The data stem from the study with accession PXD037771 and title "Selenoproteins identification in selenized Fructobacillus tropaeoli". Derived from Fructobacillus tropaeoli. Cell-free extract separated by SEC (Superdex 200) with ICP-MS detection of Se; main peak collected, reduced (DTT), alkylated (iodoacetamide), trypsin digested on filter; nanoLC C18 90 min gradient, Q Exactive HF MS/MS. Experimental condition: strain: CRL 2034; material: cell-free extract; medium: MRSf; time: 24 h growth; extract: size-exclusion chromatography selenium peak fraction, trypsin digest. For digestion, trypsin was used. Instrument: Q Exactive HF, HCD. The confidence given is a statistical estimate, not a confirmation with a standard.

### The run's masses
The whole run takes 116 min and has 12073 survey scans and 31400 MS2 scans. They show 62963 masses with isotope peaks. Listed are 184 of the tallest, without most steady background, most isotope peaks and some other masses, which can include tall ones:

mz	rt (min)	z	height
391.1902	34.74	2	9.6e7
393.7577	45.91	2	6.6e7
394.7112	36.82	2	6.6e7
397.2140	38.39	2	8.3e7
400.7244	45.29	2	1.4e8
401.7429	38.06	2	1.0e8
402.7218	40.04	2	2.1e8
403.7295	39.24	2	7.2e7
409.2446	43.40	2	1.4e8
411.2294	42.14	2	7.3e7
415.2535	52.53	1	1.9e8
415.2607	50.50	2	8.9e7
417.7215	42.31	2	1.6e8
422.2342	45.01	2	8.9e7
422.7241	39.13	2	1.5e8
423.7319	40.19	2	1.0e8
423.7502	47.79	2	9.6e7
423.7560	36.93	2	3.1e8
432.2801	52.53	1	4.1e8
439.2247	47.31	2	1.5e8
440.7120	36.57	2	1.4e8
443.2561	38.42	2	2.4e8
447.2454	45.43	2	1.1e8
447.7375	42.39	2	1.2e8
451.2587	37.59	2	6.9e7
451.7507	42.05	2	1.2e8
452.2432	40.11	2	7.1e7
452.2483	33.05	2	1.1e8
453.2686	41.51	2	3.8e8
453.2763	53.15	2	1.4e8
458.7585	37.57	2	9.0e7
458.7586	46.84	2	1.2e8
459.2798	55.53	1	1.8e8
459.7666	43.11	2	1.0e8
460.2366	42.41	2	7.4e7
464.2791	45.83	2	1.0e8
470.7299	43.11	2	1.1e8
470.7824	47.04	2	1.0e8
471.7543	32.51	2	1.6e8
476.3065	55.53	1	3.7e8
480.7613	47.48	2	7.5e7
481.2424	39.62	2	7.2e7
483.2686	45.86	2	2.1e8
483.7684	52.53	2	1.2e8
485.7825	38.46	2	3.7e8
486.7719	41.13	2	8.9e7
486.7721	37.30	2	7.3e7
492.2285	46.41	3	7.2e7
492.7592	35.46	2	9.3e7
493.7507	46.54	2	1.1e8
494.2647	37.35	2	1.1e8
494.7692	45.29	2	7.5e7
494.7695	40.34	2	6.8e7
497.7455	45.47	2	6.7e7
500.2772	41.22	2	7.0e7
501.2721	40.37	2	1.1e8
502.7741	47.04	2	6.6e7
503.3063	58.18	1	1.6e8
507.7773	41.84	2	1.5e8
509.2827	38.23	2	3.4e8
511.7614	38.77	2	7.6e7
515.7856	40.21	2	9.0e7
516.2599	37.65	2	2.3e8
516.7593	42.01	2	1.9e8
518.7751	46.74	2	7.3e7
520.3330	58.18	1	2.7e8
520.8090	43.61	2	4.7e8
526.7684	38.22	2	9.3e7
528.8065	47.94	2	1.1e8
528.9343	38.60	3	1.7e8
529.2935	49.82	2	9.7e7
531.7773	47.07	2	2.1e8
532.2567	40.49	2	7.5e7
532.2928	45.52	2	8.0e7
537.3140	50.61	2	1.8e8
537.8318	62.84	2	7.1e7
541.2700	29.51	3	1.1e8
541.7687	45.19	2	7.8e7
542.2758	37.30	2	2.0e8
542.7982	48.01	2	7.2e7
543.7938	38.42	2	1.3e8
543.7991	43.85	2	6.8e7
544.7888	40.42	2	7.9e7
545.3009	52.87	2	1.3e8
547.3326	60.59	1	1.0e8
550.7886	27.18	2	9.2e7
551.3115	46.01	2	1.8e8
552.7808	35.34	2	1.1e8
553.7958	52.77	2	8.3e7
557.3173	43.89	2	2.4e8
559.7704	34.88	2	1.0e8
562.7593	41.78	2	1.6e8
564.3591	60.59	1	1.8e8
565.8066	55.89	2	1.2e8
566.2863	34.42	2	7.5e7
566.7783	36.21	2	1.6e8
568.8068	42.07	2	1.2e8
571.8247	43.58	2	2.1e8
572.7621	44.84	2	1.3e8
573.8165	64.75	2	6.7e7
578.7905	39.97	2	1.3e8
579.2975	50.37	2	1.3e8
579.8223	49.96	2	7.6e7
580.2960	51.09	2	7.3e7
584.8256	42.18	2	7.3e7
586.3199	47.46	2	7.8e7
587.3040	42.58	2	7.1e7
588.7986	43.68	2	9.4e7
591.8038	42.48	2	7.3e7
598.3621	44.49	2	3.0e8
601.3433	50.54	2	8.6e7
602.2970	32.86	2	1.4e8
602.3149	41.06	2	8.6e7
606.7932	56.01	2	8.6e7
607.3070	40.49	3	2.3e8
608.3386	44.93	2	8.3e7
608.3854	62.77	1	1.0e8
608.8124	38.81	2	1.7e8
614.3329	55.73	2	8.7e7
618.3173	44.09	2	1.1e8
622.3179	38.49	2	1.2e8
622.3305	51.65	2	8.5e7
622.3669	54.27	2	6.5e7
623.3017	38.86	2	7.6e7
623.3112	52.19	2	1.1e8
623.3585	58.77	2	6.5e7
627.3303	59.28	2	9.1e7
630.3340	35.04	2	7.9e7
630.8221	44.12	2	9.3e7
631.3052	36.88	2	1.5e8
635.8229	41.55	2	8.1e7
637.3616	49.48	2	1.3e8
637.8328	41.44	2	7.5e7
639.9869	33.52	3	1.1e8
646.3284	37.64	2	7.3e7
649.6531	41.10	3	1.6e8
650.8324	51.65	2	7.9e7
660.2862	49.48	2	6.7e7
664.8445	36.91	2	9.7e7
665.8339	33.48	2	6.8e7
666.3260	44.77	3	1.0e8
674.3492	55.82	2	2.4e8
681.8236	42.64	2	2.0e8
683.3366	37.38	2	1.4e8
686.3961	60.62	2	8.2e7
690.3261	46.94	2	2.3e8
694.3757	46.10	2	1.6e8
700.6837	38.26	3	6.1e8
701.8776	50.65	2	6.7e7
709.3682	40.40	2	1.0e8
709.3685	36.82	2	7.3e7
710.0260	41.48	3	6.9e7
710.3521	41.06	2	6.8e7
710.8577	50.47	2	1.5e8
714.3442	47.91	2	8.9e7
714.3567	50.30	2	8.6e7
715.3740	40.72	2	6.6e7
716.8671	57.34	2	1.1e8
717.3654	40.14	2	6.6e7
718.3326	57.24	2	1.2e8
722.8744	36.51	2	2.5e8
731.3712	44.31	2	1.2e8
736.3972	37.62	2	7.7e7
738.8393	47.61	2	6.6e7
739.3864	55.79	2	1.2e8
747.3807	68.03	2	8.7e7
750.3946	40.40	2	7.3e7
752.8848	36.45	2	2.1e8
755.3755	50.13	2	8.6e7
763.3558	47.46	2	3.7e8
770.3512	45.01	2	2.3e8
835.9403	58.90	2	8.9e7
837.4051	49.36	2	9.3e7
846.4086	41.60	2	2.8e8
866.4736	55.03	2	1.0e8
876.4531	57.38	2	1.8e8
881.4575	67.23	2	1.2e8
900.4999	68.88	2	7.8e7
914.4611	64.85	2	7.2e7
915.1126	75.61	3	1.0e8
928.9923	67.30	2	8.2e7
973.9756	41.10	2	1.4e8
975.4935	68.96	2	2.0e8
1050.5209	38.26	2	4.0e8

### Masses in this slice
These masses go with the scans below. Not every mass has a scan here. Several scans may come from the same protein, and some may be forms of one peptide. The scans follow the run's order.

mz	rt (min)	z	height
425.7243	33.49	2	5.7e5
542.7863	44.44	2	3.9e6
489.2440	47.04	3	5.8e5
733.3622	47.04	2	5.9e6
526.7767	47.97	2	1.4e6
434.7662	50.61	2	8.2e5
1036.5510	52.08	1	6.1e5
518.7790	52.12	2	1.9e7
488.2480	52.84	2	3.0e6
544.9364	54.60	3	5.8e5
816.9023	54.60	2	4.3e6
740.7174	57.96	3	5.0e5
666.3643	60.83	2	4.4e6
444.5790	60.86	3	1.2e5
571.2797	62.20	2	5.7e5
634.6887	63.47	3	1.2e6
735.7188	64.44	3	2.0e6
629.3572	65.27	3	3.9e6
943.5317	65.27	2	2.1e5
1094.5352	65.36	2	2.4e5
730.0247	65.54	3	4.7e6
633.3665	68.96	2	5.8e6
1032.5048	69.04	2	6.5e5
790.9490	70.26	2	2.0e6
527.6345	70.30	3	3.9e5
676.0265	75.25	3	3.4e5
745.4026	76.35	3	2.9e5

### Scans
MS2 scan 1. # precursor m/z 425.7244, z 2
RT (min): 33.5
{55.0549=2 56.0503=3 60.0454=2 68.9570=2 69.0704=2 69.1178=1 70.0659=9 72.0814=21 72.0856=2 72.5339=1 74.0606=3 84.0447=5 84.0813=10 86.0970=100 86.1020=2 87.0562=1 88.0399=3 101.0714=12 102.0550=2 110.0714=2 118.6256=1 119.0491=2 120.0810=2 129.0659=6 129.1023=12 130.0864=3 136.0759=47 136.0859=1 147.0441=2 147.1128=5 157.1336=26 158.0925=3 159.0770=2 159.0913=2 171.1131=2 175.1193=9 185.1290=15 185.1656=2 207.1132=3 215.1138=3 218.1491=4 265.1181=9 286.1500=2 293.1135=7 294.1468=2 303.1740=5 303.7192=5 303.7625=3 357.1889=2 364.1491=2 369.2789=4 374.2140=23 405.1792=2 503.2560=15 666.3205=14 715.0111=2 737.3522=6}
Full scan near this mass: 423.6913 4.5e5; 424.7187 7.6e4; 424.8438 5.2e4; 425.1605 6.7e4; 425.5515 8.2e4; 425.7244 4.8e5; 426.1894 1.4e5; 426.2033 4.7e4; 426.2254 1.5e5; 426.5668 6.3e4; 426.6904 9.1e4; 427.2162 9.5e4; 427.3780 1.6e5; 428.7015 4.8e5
Ranked matches: {"LAEFSQR": 0.50}
Annotation: immonium L/I 86.0970; a2 157.1336; b2 185.1290; y5 666.3205; immonium Q 101.0714; y1 175.1193; y6 737.3522; y2 303.1740; immonium E-H2O 84.0447; y1-NH3 158.0925; internal-EFS 364.1491; immonium E 102.0550; y2-NH3 286.1500; immonium S 60.0454; immonium F 120.0810

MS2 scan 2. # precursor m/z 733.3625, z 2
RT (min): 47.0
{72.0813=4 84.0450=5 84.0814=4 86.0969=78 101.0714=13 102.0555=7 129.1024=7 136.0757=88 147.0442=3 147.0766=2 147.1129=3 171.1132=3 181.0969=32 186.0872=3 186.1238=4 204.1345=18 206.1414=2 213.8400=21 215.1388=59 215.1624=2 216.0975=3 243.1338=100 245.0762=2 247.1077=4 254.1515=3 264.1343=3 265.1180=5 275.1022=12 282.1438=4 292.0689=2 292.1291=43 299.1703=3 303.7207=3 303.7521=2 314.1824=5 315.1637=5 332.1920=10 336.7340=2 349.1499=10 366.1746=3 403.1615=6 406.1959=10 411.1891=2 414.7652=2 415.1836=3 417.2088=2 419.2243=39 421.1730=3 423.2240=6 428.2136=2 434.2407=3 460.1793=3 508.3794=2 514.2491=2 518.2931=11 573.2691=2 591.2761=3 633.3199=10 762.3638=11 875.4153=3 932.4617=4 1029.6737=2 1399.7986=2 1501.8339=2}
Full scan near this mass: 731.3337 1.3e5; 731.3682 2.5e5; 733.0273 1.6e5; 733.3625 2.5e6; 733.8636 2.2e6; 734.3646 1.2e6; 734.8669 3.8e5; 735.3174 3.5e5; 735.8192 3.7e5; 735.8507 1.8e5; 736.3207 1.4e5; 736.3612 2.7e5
Ranked matches: {"LEYQGIEDVSQGK": 0.99}
Annotation: b2 243.1338; immonium Y 136.0757; immonium L/I 86.0969; a2 215.1388; internal-YQ 292.1291; y4 419.2243; y2 204.1345; immonium Q 101.0714; y7 762.3638; y5 518.2931; b3 406.1959; internal-YQG 349.1499; y3 332.1920; y6 633.3199; immonium E 102.0555; y1-H2O 129.1024; internal-EYQ-H2O 403.1615; y3-NH3 315.1637; y3-H2O 314.1824; immonium E-H2O 84.0450; immonium K-NH3 84.0814; y9 932.4617; immonium V 72.0813; y2-H2O 186.1238; internal-QG 186.0872; internal-GI 171.1132; internal-SQ 216.0975; internal-EYQ 421.1730; y1 147.1129; internal-QGI 299.1703; internal-YQ-CO 264.1343; b5 591.2761; internal-GIED 415.1836; b5-H2O 573.2691; internal-QGIE 428.2136; internal-ED 245.0762

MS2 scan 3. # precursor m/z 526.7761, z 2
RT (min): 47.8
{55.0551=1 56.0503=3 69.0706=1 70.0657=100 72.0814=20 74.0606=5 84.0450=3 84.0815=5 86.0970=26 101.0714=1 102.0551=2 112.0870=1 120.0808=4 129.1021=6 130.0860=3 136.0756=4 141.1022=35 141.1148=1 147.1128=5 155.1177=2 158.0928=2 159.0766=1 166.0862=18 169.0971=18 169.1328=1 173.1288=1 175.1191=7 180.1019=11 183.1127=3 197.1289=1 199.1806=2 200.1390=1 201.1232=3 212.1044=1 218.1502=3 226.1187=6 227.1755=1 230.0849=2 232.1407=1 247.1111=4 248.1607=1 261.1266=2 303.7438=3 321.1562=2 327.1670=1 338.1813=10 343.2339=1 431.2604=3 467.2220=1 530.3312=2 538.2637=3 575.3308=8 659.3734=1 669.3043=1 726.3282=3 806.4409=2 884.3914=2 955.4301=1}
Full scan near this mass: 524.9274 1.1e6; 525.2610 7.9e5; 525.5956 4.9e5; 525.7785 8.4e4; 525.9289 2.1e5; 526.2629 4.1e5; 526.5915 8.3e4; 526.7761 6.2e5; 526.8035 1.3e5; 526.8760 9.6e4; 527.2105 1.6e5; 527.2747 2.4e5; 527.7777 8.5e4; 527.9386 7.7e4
Ranked matches: {"VM(+15.99)FEVGGVAK": 0.90}
Annotation: immonium V 72.0814; y1-H2O 129.1021; y1 147.1128; immonium K-NH3 84.0815; b2 247.1111; immonium F 120.0808; y2-NH3 201.1232; y2 218.1502; y5 431.2604; y1-NH3 130.0860; b2-CH4SO 183.1127; immonium E-H2O 84.0450; y6 530.3312; y8 806.4409; immonium E 102.0551; y2-H2O 200.1390; y7 659.3734

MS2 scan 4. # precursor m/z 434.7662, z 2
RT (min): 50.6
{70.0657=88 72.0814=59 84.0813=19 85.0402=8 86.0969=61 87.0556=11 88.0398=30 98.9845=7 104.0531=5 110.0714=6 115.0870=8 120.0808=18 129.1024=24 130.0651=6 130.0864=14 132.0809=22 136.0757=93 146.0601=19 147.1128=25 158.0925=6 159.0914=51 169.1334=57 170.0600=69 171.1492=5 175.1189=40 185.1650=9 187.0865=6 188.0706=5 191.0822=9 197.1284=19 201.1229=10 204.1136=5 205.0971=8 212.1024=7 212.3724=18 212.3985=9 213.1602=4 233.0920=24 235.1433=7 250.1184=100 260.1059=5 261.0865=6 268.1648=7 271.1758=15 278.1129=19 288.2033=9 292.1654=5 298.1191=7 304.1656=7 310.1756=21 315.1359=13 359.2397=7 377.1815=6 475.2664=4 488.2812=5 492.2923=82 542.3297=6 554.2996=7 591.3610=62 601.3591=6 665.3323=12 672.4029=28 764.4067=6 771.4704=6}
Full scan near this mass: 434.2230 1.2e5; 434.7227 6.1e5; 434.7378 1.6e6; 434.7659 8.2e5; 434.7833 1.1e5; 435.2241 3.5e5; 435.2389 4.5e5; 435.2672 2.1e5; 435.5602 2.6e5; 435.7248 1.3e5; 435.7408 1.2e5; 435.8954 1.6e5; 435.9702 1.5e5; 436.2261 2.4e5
Ranked matches: {"PVALEALR": 0.95}
Annotation: immonium P 70.0657; immonium L/I 86.0969; immonium V 72.0814; a2 169.1334; y1 175.1189; y6 672.4029; b2 197.1284; y2-NH3 271.1758; y2 288.2033; y3 359.2397; b3 268.1648; y1-NH3 158.0925; y7 771.4704; y4 488.2812

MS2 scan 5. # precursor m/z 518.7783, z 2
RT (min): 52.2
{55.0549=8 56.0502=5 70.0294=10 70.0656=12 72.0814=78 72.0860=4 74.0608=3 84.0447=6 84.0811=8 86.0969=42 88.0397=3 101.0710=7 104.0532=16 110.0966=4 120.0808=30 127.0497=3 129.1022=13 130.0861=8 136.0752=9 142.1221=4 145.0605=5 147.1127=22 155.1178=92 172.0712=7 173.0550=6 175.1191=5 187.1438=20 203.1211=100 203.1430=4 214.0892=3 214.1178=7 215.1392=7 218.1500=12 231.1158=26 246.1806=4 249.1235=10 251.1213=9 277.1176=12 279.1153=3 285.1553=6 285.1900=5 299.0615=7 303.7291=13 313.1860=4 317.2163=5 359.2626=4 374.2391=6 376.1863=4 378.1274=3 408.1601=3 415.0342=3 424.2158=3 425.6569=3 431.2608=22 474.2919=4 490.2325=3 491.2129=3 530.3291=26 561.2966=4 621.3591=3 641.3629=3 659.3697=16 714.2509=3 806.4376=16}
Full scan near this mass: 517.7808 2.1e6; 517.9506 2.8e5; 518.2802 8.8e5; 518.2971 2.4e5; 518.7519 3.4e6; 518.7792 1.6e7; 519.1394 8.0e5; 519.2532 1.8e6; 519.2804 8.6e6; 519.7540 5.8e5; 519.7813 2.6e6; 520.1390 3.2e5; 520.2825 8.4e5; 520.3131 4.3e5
Compared with scan 3, the neutral mass is about 16.00 Da lighter. Recurring here: scan 3's y1, y2, y5, y6, y7 and y8. Shifted by that mass: scan 3's b2 to 231.1158.
Ranked matches: {"VMFEVGGVAK": 0.99}
Annotation: a2 203.1211; immonium V 72.0814; immonium F 120.0808; y6 530.3291; b2 231.1158; y5 431.2608; y1 147.1127; y7 659.3697; immonium M 104.0532; y8 806.4376; y1-H2O 129.1022; y2 218.1500; internal-FE 277.1176; internal-FE-CO 249.1235; internal-MF-CO 251.1213; immonium K-NH3 84.0811; y1-NH3 130.0861; internal-VGG 214.1178; internal-GGVA 285.1553; y4 374.2391; immonium E-H2O 84.0447; y3 317.2163; internal-FEV 376.1863; internal-VGGV 313.1860; y7-H2O 641.3629; internal-MFE 408.1601; internal-MF 279.1153

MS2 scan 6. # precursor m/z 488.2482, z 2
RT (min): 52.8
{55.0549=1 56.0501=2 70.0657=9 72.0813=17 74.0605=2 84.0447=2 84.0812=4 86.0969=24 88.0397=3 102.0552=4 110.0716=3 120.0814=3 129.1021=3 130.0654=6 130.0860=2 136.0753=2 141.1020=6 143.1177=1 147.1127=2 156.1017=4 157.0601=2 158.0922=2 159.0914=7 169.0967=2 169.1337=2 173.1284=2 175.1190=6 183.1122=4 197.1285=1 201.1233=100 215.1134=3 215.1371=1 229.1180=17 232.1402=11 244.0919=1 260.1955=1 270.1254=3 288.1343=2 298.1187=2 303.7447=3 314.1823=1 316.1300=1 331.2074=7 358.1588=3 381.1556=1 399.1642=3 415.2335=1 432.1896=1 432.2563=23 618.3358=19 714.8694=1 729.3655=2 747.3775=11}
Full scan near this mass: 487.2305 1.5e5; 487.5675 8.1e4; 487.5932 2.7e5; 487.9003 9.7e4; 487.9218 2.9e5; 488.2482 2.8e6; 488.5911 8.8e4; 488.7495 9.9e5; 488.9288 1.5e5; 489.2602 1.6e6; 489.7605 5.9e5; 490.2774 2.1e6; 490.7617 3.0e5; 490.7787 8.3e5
Ranked matches: {"DIEWTVGR": 0.99}
Annotation: a2 201.1233; immonium L/I 86.0969; y4 432.2563; y5 618.3358; b2 229.1180; immonium V 72.0813; y6 747.3775; y2 232.1402; immonium W 159.0914; y3 331.2074; y1 175.1190; immonium E 102.0552; internal-WT-H2O 270.1254; b3 358.1588; a1 88.0397; y2-NH3 215.1134; immonium T 74.0605; immonium E-H2O 84.0447; internal-EW-H2O 298.1187; y6-H2O 729.3655; internal-WT 288.1343; y1-NH3 158.0922; y3-NH3 314.1823; internal-EW 316.1300; y4-NH3 415.2335

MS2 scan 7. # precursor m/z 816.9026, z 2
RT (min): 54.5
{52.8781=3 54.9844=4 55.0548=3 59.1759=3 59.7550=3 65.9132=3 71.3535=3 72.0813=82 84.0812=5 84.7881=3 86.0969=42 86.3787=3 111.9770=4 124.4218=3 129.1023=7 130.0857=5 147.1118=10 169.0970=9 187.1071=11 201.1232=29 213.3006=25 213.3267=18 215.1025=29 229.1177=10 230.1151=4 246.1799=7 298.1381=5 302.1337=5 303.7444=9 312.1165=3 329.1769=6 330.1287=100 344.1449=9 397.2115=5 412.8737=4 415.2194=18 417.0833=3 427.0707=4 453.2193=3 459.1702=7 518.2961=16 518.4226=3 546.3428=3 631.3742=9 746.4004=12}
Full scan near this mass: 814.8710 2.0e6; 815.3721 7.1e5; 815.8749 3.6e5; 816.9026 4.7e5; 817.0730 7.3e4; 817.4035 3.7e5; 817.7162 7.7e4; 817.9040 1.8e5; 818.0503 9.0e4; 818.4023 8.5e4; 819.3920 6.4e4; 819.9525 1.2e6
Ranked matches: {"VDDIDSEIDLGNTVK": 0.99}
Annotation: b3 330.1287; immonium V 72.0813; immonium L/I 86.0969; internal-TV 201.1232; b2 215.1025; y5 518.2961; y7 746.4004; a2 187.1071; y1 147.1118; internal-DI 229.1177; y6 631.3742; internal-DDI 344.1449; internal-DDID 459.1702; y1-H2O 129.1023; y2 246.1799; y1-NH3 130.0857; immonium K-NH3 84.0812; a3 302.1337; b3-H2O 312.1165

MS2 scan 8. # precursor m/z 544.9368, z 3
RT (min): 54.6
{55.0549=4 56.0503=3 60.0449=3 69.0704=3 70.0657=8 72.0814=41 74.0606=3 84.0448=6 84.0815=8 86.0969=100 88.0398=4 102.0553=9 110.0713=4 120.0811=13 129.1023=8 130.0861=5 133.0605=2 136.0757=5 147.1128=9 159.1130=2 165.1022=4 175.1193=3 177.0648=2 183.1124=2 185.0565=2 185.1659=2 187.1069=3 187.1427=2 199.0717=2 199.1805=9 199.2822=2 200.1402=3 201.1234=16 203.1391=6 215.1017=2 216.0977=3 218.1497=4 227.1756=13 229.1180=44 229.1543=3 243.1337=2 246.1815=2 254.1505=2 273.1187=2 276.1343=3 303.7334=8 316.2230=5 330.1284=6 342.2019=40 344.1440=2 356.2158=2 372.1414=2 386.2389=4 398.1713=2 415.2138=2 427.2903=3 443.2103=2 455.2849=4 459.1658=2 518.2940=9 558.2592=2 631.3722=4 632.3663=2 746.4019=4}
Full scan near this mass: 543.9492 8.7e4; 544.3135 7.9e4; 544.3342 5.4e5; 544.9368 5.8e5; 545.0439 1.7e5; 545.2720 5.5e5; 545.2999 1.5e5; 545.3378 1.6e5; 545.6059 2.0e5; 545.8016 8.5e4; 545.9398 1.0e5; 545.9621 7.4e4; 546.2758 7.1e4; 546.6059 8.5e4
The same neutral mass as scan 7, in a different charge state and at about the same time. Recurring here: that scan's b2, b3, y1, y2, y5, y6 and y7.
Ranked matches: {"VDDIDSEIDLGNTVK": 0.99}
Annotation: immonium L/I 86.0969; immonium V 72.0814; internal-IDL 342.2019; immonium E 102.0553; y1 147.1128; y5 518.2940; immonium K-NH3 84.0815; y1-H2O 129.1023; immonium E-H2O 84.0448; b3 330.1284; y1-NH3 130.0861; y7 746.4019; immonium D 88.0398; y6 631.3722; y1++ 74.0606; immonium S 60.0449; a2 187.1069; y2-NH3 229.1543; y2 246.1815; internal-DDI 344.1440; internal-GNT 273.1187; b2 215.1017; b4 443.2103

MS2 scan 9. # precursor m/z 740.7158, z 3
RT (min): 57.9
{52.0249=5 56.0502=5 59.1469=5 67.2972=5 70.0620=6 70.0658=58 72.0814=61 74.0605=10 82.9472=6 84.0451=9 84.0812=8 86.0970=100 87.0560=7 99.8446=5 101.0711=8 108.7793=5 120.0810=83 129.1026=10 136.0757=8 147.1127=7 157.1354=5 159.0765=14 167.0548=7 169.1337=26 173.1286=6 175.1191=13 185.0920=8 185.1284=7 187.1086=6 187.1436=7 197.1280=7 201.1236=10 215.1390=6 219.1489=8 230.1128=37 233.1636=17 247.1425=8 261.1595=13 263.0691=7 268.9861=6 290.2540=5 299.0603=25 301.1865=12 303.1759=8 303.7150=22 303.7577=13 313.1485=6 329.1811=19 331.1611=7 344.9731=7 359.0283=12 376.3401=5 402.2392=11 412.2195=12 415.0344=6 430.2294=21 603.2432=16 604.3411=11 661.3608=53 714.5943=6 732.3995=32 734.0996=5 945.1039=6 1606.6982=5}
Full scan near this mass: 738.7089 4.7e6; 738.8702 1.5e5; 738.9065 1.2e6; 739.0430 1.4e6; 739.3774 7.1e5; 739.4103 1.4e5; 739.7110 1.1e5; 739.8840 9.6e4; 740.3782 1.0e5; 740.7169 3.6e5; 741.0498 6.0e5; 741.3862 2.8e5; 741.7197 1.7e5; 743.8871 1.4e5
Ranked matches: {"TGAVTPTAAM(+15.99)DPVFLAGTTVQR": 0.90}
Annotation: immonium L/I 86.0970; immonium F 120.0810; immonium V 72.0814; immonium P 70.0658; y6 661.3608; b3 230.1128; y7 732.3995; internal-PV-CO 169.1337; b5 430.2294; b4 329.1811; internal-FL-CO 233.1636; internal-PTAAM(+15.99)D 603.2432; b2 159.0765; y1 175.1191; internal-FL 261.1595; a4 301.1865; b5-H2O 412.2195; y5 604.3411; a1 74.0605; internal-VT 201.1236; immonium Q-NH3 84.0451; immonium Q 101.0711; internal-VF-CO 219.1489; internal-VF 247.1425; y2 303.1759; internal-M(+15.99)D 263.0691; internal-PV 197.1280; internal-AGTT 331.1611; internal-LA 185.1284; internal-VT-CO 173.1286

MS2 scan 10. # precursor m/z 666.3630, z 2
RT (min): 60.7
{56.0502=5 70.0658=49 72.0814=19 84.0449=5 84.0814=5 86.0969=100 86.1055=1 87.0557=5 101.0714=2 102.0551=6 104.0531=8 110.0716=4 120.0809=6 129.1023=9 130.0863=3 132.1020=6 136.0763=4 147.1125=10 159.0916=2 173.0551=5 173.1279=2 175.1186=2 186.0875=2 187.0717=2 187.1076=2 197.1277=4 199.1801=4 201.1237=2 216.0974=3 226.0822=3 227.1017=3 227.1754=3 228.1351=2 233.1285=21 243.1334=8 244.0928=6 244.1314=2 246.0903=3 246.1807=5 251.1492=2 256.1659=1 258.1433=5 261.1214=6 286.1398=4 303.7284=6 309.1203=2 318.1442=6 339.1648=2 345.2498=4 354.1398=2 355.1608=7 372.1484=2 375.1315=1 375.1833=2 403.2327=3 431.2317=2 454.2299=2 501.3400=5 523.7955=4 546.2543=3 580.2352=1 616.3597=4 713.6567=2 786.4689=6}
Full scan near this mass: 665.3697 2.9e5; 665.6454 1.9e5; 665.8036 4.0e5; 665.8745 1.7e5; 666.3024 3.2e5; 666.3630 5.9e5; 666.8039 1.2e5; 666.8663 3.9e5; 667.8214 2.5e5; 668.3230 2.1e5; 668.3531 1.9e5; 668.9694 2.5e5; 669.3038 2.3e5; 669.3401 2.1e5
Ranked matches: {"DGLPYGIDGVVVK": 0.99}
Annotation: immonium L/I 86.0969; immonium P 70.0658; internal-PY-CO 233.1285; immonium V 72.0814; y1 147.1125; y1-H2O 129.1023; internal-PY 261.1214; y8 786.4689; internal-PYG 318.1442; y5 501.3400; a3 258.1433; b2 173.0551; y2 246.1807; immonium K-NH3 84.0814; y10++ 523.7955; immonium Y 136.0763; b3 286.1398; y6 616.3597; y3 345.2498; b5 546.2543; y1-NH3 130.0863; internal-GVV 256.1659

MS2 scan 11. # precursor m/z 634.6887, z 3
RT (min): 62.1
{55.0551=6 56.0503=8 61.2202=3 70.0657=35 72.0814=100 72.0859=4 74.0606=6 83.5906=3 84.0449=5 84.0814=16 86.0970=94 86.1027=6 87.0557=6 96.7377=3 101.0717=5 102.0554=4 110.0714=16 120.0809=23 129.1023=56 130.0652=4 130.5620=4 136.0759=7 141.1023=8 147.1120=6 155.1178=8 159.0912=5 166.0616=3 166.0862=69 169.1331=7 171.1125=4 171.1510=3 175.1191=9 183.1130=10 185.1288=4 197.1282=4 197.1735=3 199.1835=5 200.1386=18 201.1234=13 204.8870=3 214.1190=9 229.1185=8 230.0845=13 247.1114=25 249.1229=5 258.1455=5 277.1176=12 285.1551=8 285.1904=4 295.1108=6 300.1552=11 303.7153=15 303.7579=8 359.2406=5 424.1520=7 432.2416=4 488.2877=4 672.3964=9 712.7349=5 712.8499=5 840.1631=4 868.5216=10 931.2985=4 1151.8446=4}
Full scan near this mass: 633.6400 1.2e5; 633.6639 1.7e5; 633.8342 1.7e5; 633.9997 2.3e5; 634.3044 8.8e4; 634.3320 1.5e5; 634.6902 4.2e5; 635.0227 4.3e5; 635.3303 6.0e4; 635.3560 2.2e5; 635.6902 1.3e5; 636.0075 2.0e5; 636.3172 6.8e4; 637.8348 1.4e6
Against scan 4, this peptide measures about 1033.53 Da heavier. Recurring here: that scan's y1, y3, y4 and y6.
Ranked matches: {"VM(+15.99)FEVGGVAKPVALEALR": 0.90}
Annotation: immonium V 72.0814; immonium L/I 86.0970; immonium P 70.0657; b2 247.1114; immonium F 120.0809; internal-AK 200.1386; immonium K-NH3 84.0814; internal-EV-CO 201.1234; internal-FE 277.1176; b2-CH4SO 183.1130; y8 868.5216; internal-VGG 214.1190; y6 672.3964; y1 175.1191; internal-EV 229.1185; internal-GGVA 285.1551; internal-M(+15.99)FE 424.1520; internal-PV-CO 169.1331; internal-M(+15.99)F 295.1108; y3 359.2406; immonium E-H2O 84.0449; internal-FE-CO 249.1229; immonium E 102.0554; y4 488.2877; internal-PV 197.1282; internal-VA 171.1125; internal-AL 185.1288

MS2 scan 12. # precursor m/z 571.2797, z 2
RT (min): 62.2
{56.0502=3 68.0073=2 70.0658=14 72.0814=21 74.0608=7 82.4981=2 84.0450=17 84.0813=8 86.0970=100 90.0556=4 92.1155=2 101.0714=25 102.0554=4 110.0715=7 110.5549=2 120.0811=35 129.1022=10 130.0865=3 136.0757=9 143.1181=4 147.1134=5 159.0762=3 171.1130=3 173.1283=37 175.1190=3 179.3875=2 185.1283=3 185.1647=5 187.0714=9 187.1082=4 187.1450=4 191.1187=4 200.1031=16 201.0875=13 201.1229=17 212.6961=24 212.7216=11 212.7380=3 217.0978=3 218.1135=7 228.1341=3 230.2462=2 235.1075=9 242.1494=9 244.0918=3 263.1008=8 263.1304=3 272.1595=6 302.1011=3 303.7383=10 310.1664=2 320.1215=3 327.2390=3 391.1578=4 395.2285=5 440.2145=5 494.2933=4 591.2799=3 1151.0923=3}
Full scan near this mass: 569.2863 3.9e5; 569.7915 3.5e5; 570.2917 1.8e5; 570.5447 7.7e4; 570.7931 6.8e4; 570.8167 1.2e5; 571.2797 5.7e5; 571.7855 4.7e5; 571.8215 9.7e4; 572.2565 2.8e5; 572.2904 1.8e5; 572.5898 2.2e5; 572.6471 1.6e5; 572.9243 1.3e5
Ranked matches: {"TVAFGDYGLQA": 0.70}
Annotation: immonium L/I 86.0970; a2 173.1283; immonium F 120.0811; immonium Q 101.0714; immonium V 72.0814; immonium Q-NH3 84.0450; b2 201.1229; y2-H2O 200.1031; y2-NH3 201.0875; immonium Y 136.0757; internal-LQ 242.1494; y2 218.1135; a1 74.0608; b3 272.1595; y1 90.0556; internal-VA-CO 143.1181; internal-FGD 320.1215; internal-VA 171.1130; b6 591.2799

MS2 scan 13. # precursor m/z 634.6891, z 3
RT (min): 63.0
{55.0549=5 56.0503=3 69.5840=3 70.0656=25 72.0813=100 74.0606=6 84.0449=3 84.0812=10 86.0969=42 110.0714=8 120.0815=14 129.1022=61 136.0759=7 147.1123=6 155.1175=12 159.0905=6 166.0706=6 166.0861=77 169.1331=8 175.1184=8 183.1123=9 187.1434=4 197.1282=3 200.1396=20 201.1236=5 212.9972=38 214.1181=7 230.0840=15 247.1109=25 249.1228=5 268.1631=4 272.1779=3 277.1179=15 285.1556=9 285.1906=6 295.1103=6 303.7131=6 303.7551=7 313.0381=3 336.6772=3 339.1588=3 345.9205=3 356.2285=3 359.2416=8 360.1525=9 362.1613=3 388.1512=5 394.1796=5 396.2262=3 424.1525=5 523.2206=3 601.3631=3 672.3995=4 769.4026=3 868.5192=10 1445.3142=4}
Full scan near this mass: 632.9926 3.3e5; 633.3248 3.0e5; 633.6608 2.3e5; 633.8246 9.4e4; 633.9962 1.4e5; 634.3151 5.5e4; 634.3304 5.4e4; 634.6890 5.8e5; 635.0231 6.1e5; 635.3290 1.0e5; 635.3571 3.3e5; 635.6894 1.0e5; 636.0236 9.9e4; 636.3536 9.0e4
The same precursor as scan 11. Shared peaks include that scan's b2, y1, y3, y6 and y8.
Ranked matches: {"VM(+15.99)FEVGGVAKPVALEALR": 0.90}
Annotation: immonium V 72.0813; immonium L/I 86.0969; b2 247.1109; immonium P 70.0656; immonium F 120.0815; y8 868.5192; immonium K-NH3 84.0812; b2-CH4SO 183.1123; internal-GGVA 285.1556; y1 175.1184; y3 359.2416; internal-VGG 214.1181; b3 394.1796; internal-M(+15.99)FE 424.1525; y6 672.3995; internal-PVA 268.1631; b4 523.2206; y5 601.3631; immonium E-H2O 84.0449; internal-GVAK 356.2285

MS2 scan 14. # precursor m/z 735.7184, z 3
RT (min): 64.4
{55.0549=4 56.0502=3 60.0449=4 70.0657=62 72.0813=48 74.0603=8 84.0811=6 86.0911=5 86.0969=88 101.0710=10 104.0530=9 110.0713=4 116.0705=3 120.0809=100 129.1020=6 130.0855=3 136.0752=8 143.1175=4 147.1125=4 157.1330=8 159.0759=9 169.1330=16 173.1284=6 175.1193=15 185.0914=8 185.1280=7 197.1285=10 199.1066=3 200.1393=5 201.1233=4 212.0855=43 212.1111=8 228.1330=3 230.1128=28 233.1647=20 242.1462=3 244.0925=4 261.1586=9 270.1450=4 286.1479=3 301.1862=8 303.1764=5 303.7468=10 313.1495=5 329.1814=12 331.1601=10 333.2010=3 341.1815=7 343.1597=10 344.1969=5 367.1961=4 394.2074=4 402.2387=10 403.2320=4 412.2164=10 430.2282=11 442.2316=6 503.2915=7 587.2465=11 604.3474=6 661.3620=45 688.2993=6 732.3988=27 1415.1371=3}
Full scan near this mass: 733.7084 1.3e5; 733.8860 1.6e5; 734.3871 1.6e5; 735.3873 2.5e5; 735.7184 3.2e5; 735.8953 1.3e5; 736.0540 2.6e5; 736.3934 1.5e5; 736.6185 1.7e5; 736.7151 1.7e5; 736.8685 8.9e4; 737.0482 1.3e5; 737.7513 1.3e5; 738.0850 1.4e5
Ranked matches: {"TGAVTPTAAMDPVFLAGTTVQR as its M+1 isotope": 0.99}
Annotation: immonium F 120.0809; immonium L/I 86.0969; immonium P 70.0657; immonium V 72.0813; y6 661.3620; b3 230.1128; y7 732.3988; internal-FL-CO 233.1647; internal-PV-CO 169.1330; y1 175.1193; b4 329.1814; internal-PTAAMD 587.2465; b5 430.2282; immonium Q 101.0710; b5-H2O 412.2164; internal-AGTT 331.1601; internal-PV 197.1285; b2 159.0759; immonium M 104.0530; internal-FL 261.1586; internal-LA-CO 157.1330; a4 301.1862; a1 74.0603; y4 503.2915; internal-LA 185.1280; internal-PTAA 341.1815; internal-VT-CO 173.1284; y2 303.1764; internal-VQ-CO 200.1393; internal-PVF 344.1969; internal-PTA 270.1450; internal-VT 201.1233; y2-NH3 286.1479; internal-TP 199.1066; internal-VQ 228.1330

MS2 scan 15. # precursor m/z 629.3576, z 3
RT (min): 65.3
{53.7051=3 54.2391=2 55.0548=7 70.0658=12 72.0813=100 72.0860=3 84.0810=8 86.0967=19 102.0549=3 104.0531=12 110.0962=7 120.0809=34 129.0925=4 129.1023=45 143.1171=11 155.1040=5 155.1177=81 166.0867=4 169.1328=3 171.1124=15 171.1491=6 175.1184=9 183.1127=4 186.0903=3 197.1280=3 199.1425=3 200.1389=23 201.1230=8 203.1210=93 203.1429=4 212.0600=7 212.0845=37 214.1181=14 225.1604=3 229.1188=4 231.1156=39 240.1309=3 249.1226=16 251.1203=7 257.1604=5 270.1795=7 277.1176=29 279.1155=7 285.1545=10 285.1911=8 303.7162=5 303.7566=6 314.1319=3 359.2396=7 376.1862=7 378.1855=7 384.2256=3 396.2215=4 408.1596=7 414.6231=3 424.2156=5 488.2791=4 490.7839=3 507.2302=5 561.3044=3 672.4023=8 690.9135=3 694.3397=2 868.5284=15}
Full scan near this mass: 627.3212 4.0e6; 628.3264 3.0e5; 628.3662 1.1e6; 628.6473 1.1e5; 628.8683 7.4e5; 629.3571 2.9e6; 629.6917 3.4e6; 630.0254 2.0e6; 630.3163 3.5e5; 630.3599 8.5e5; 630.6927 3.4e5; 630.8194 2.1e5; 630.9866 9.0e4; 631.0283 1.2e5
Against scan 11, the neutral mass is about 15.99 Da lighter. Recurring here: that scan's y1, y3, y4, y6 and y8. Moved by the same mass: that scan's b2 to 231.1156.
Ranked matches: {"VMFEVGGVAKPVALEALR": 0.90}
Annotation: immonium V 72.0813; a2 203.1210; b2 231.1156; immonium F 120.0809; internal-FE 277.1176; internal-AK 200.1389; immonium L/I 86.0967; internal-FE-CO 249.1226; y8 868.5284; internal-VA 171.1124; internal-VGG 214.1181; immonium P 70.0658; immonium M 104.0531; internal-VA-CO 143.1171; internal-GGVA 285.1545; y1 175.1184; internal-EV-CO 201.1230; y6 672.4023; immonium K-NH3 84.0810; y3 359.2396; internal-MFE 408.1596; internal-MF 279.1155; b3 378.1855; internal-MF-CO 251.1203; internal-FEV 376.1862; b4 507.2302; internal-EV 229.1188; y4 488.2791; internal-PV 197.1280; internal-PV-CO 169.1328; immonium E 102.0549

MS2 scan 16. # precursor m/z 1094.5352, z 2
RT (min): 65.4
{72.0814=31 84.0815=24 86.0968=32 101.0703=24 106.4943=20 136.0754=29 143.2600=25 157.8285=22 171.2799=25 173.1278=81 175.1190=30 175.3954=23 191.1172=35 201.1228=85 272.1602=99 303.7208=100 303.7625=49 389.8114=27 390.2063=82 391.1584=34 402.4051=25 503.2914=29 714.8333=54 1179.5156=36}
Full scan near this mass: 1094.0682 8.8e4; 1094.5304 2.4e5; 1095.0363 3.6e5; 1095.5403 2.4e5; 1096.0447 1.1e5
Ranked matches: {"TVAFGDYGLQATTSSWITNR": 0.90}
Annotation: b3 272.1602; b2 201.1228; y3 390.2063; a2 173.1278; internal-AFGD 391.1584; immonium L/I 86.0968; immonium V 72.0814; y1 175.1190; immonium Y 136.0754; y4 503.2914; immonium Q 101.0703

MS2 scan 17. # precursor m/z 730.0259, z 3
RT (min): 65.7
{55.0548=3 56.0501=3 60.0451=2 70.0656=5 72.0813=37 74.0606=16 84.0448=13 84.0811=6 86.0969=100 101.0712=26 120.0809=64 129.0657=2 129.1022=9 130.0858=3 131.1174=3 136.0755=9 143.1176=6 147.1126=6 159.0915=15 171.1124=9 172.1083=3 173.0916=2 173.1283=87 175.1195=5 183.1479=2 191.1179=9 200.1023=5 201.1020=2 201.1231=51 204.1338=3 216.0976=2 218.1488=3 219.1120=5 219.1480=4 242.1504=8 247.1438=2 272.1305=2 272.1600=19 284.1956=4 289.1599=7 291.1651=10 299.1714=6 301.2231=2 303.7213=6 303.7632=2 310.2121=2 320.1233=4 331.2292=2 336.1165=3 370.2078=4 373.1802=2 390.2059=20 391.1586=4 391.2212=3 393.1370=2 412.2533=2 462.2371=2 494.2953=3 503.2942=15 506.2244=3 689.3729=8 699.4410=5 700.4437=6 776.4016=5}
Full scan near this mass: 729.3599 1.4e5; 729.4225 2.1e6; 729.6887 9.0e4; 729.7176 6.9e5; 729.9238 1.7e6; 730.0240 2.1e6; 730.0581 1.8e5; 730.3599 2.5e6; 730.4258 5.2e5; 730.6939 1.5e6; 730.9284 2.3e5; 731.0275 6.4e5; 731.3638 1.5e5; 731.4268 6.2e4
The same neutral mass as scan 16, in a different charge state and at about the same time. Shared peaks include that scan's b2, b3, y1, y3 and y4.
Ranked matches: {"TVAFGDYGLQATTSSWITNR": 0.90}
Annotation: immonium L/I 86.0969; a2 173.1283; immonium F 120.0809; b2 201.1231; immonium V 72.0813; immonium Q 101.0712; y3 390.2059; b3 272.1600; a1 74.0606; immonium W 159.0915; y4 503.2942; immonium Q-NH3 84.0448; internal-VA 171.1124; immonium Y 136.0755; internal-AF-CO 191.1179; internal-LQ 242.1504; y5 689.3729; y2 289.1599; internal-GLQ 299.1714; internal-VA-CO 143.1176; y1 175.1195; internal-QA 200.1023; y6 776.4016; internal-AF 219.1120; internal-FGD 320.1233; internal-GLQA 370.2078; internal-AFGD 391.1586; internal-GDY 336.1165; internal-QA-CO 172.1083; internal-AT 173.0916; y3-NH3 373.1802; y2-NH3 272.1305; immonium S 60.0451; internal-GDYG 393.1370; internal-TN 216.0976; internal-YGLQ 462.2371

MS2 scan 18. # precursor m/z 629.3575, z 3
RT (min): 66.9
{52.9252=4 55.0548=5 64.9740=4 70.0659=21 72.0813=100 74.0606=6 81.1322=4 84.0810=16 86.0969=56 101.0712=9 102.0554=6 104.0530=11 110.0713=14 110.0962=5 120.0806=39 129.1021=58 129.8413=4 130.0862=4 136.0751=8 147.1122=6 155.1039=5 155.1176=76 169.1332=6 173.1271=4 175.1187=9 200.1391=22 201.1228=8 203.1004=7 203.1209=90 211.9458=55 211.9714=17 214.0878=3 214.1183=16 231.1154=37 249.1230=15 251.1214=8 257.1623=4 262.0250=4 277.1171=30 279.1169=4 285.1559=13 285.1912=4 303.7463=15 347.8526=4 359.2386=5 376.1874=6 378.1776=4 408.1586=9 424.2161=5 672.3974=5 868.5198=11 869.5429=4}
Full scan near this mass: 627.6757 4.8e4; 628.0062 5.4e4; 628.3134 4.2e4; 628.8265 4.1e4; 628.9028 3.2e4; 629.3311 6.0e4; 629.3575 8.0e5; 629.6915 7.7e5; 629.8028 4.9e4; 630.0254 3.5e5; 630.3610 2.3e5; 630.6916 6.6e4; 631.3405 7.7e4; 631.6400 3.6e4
Same precursor as scan 15, but 2 min later. The peaks in common include scan 15's b2, b3, y1, y3, y6 and y8.
Ranked matches: {"VMFEVGGVAKPVALEALR": 0.90}
Annotation: immonium V 72.0813; a2 203.1209; immonium L/I 86.0969; immonium F 120.0806; b2 231.1154; internal-FE 277.1171; internal-AK 200.1391; immonium P 70.0659; immonium K-NH3 84.0810; internal-VGG 214.1183; internal-FE-CO 249.1230; internal-GGVA 285.1559; immonium M 104.0530; y8 868.5198; y1 175.1187; internal-MFE 408.1586; internal-MF-CO 251.1214; immonium E 102.0554; internal-FEV 376.1874; y6 672.3974; y3 359.2386; b3 378.1776; internal-MF 279.1169

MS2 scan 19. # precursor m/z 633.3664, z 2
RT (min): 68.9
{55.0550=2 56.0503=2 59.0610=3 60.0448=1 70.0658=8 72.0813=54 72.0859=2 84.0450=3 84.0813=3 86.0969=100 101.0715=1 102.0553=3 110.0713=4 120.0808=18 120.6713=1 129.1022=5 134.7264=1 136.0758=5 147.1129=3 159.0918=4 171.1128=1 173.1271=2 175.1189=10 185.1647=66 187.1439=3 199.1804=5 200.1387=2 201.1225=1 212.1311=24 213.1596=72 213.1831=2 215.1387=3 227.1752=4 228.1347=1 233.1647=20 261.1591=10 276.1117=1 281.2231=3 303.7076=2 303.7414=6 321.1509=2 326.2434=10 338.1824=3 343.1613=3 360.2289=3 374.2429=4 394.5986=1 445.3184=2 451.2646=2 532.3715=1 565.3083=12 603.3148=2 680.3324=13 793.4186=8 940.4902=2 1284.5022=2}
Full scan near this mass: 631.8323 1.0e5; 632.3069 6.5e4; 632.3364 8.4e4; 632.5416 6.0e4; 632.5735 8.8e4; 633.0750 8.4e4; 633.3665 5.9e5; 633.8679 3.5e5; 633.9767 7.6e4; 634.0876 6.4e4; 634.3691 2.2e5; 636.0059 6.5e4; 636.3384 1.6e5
Ranked matches: no reliable match

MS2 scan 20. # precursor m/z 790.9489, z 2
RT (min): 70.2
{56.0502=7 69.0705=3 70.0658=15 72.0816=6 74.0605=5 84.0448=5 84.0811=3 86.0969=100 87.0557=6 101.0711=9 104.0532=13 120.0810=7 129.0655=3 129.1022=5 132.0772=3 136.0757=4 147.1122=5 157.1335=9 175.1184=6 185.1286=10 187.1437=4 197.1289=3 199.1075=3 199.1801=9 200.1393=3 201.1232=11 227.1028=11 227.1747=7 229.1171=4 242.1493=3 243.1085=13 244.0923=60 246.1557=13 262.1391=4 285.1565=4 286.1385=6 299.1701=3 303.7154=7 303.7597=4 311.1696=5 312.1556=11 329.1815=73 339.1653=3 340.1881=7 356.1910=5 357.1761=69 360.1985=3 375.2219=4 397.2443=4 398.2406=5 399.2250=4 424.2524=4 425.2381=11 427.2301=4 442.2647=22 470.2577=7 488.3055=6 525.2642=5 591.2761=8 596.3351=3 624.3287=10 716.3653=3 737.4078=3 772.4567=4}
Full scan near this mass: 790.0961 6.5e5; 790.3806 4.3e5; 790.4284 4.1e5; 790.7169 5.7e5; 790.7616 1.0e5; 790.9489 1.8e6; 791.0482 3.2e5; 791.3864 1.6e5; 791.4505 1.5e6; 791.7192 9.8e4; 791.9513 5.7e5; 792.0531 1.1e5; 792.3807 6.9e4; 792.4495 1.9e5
Ranked matches: {"AGDIIPEIGQVILDK": 0.99}
Annotation: immonium L/I 86.0969; a4 329.1815; b4 357.1761; b3 244.0923; a5 442.2647; immonium P 70.0658; internal-DI-CO 201.1232; internal-PE 227.1028; a2 101.0711; internal-II-CO 199.1801; b5 470.2577; internal-II 227.1747; internal-IPE 340.1881; immonium V 72.0816; internal-GDI 286.1385; y4 488.3055; y1-H2O 129.1022; immonium E-H2O 84.0448; internal-IGQV 398.2406; y1 147.1122; internal-PEIGQ 525.2642; y3 375.2219; internal-GDII 399.2250; internal-GQV 285.1565; y2 262.1391; y7 772.4567; internal-DI 229.1171; internal-PE-CO 199.1075; internal-IGQ 299.1701; b4-H2O 339.1653; b2 129.0655; immonium K-NH3 84.0811

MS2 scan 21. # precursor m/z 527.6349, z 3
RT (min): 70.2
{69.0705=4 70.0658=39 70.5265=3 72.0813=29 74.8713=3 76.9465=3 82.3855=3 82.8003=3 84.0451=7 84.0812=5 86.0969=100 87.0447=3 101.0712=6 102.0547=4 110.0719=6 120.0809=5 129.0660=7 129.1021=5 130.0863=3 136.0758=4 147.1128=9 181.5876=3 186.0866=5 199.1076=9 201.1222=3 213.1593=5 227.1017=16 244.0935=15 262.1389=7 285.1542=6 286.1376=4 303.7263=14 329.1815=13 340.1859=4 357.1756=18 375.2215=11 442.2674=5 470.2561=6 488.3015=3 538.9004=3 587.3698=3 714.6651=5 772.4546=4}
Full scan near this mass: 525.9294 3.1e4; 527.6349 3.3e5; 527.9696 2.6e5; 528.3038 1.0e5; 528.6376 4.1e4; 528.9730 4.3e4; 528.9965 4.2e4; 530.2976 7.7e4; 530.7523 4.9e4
The same neutral mass as scan 20, in a different charge state and at about the same time. Recurring here: scan 20's b3, b4, b5, y1, y2, y3, y4 and y7.
Ranked matches: {"AGDIIPEIGQVILDK": 0.99}
Annotation: immonium L/I 86.0969; immonium P 70.0658; immonium V 72.0813; b4 357.1756; internal-PE 227.1017; b3 244.0935; a4 329.1815; y3 375.2215; y1 147.1128; internal-PE-CO 199.1076; immonium E-H2O 84.0451; y2 262.1389; b2 129.0660; b5 470.2561; a2 101.0712; internal-GQV 285.1542; immonium K-NH3 84.0812; y1-H2O 129.1021; internal-GQ 186.0866; a5 442.2674; internal-VI 213.1593; y7 772.4546; immonium E 102.0547; internal-GDI 286.1376; internal-IPE 340.1859; y1-NH3 130.0863; y5 587.3698; y4 488.3015

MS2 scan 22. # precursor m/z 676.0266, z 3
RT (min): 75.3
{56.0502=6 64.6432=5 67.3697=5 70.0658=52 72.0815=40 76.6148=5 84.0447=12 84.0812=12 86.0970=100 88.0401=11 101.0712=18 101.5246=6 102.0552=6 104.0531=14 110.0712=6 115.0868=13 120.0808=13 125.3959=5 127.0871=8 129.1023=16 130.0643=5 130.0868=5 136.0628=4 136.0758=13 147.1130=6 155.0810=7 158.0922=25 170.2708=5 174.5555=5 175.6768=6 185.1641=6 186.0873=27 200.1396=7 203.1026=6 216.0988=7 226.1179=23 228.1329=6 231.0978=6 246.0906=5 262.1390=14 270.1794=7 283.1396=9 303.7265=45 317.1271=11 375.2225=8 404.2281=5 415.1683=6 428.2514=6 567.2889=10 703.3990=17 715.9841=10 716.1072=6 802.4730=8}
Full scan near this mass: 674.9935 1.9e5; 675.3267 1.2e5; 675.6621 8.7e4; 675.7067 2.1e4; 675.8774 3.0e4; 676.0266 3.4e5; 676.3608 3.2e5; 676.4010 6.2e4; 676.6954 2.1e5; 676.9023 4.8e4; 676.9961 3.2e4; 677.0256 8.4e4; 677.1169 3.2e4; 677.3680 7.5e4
Ranked matches: {"NAMNIDGLGPQIVSQLLDK": 0.90}
Annotation: immonium L/I 86.0970; immonium P 70.0658; immonium V 72.0815; b2 186.0873; a2 158.0922; internal-PQ 226.1179; immonium Q 101.0712; y6 703.3990; y1-H2O 129.1023; immonium M 104.0531; y2 262.1390; immonium K-NH3 84.0812; immonium Q-NH3 84.0447; b3 317.1271; immonium D 88.0401; internal-GPQ 283.1396; internal-GP-CO 127.0871; y3 375.2225; y7 802.4730; internal-GP 155.0810; internal-NI-CO 200.1396; internal-SQ 216.0988; internal-QIVS 428.2514; internal-NI 228.1329; y1 147.1130; internal-MN 246.0906; y1-NH3 130.0868

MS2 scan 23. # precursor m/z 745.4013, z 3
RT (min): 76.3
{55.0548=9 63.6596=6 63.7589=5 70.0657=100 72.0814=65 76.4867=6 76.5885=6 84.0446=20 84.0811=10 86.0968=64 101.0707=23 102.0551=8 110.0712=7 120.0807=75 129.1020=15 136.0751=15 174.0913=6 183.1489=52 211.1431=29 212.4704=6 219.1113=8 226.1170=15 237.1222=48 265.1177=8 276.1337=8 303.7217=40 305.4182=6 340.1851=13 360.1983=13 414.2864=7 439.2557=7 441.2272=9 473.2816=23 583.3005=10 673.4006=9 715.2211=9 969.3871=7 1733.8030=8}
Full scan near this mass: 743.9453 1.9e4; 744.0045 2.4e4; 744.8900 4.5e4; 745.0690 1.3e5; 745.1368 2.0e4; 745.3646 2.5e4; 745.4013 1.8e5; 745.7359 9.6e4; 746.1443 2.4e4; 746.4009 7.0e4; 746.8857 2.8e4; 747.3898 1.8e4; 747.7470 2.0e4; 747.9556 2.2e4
Ranked matches: {"TYPIETAAFQPIVETVLANR as its M+1 isotope": 0.60}
Annotation: immonium P 70.0657; immonium F 120.0807; immonium V 72.0814; immonium L/I 86.0968; internal-PI-CO 183.1489; a2 237.1222; internal-PI 211.1431; immonium Q 101.0707; y4 473.2816; immonium E-H2O 84.0446; internal-QP 226.1170; immonium Y 136.0751; internal-PIE 340.1851; y3 360.1983; y6 673.4006; b2 265.1177; immonium E 102.0551; internal-FQ 276.1337; internal-AF 219.1113; internal-PIVE 439.2557

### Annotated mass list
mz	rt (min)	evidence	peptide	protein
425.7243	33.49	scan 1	LAEFSQR (only a guess)	ATPase component (ZnuC) (A0ABM9MLJ7), if the peptide is right
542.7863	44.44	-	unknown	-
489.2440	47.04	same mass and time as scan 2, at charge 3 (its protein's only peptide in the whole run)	LEYQGIEDVSQGK	purS (rests on one peptide)
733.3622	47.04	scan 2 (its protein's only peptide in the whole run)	LEYQGIEDVSQGK	purS (rests on one peptide)
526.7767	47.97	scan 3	VM(+15.99)FEVGGVAK	rplP
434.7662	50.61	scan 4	PVALEALR	rplP
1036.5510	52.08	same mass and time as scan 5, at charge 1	VMFEVGGVAK	rplP
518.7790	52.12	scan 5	VMFEVGGVAK	rplP
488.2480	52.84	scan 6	DIEWTVGR	ligA
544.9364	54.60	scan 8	VDDIDSEIDLGNTVK	ligA
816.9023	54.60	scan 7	VDDIDSEIDLGNTVK	ligA
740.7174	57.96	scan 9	TGAVTPTAAM(+15.99)DPVFLAGTTVQR	ligA
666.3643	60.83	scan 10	DGLPYGIDGVVVK	ligA
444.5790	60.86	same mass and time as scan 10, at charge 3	DGLPYGIDGVVVK	ligA
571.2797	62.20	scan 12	TVAFGDYGLQA (uncertain)	rplP, if the peptide is right
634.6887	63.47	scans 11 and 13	VM(+15.99)FEVGGVAKPVALEALR	rplP
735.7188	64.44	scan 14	TGAVTPTAAMDPVFLAGTTVQR as its M+1 isotope	ligA
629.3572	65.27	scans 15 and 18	VMFEVGGVAKPVALEALR	rplP
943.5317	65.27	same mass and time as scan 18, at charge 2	VMFEVGGVAKPVALEALR	rplP
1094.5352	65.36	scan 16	TVAFGDYGLQATTSSWITNR	rplP
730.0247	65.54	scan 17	TVAFGDYGLQATTSSWITNR	rplP
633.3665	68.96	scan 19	unknown	-
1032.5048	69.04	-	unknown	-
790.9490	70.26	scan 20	AGDIIPEIGQVILDK	ligA
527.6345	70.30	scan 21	AGDIIPEIGQVILDK	ligA
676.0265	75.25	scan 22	NAMNIDGLGPQIVSQLLDK	ligA
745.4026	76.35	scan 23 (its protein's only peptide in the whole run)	TYPIETAAFQPIVETVLANR as its M+1 isotope (uncertain)	Hydroxymethylpyrimidine pyrophosphatase and other HAD family phosphatases (Cof) (A0ABN9YNH4), if the peptide is right (rests on one peptide)

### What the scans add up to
- Scans 3, 4, 5, 11, 13, 15, 16, 17 and 18: 4 peptides of Large ribosomal subunit protein uL16 (rplP, A0A3F3H0A0). These scans cover residues 26-45 and 102-119 of its 137 residues. Scan 12 may belong here too.
- Scans 6, 7, 8, 9, 10, 14, 20, 21 and 22: 6 peptides of DNA ligase (ligA, A0A3F3HF33). These scans cover residues 284-311, 332-361, 386-400 and 452-470 of its 679 residues.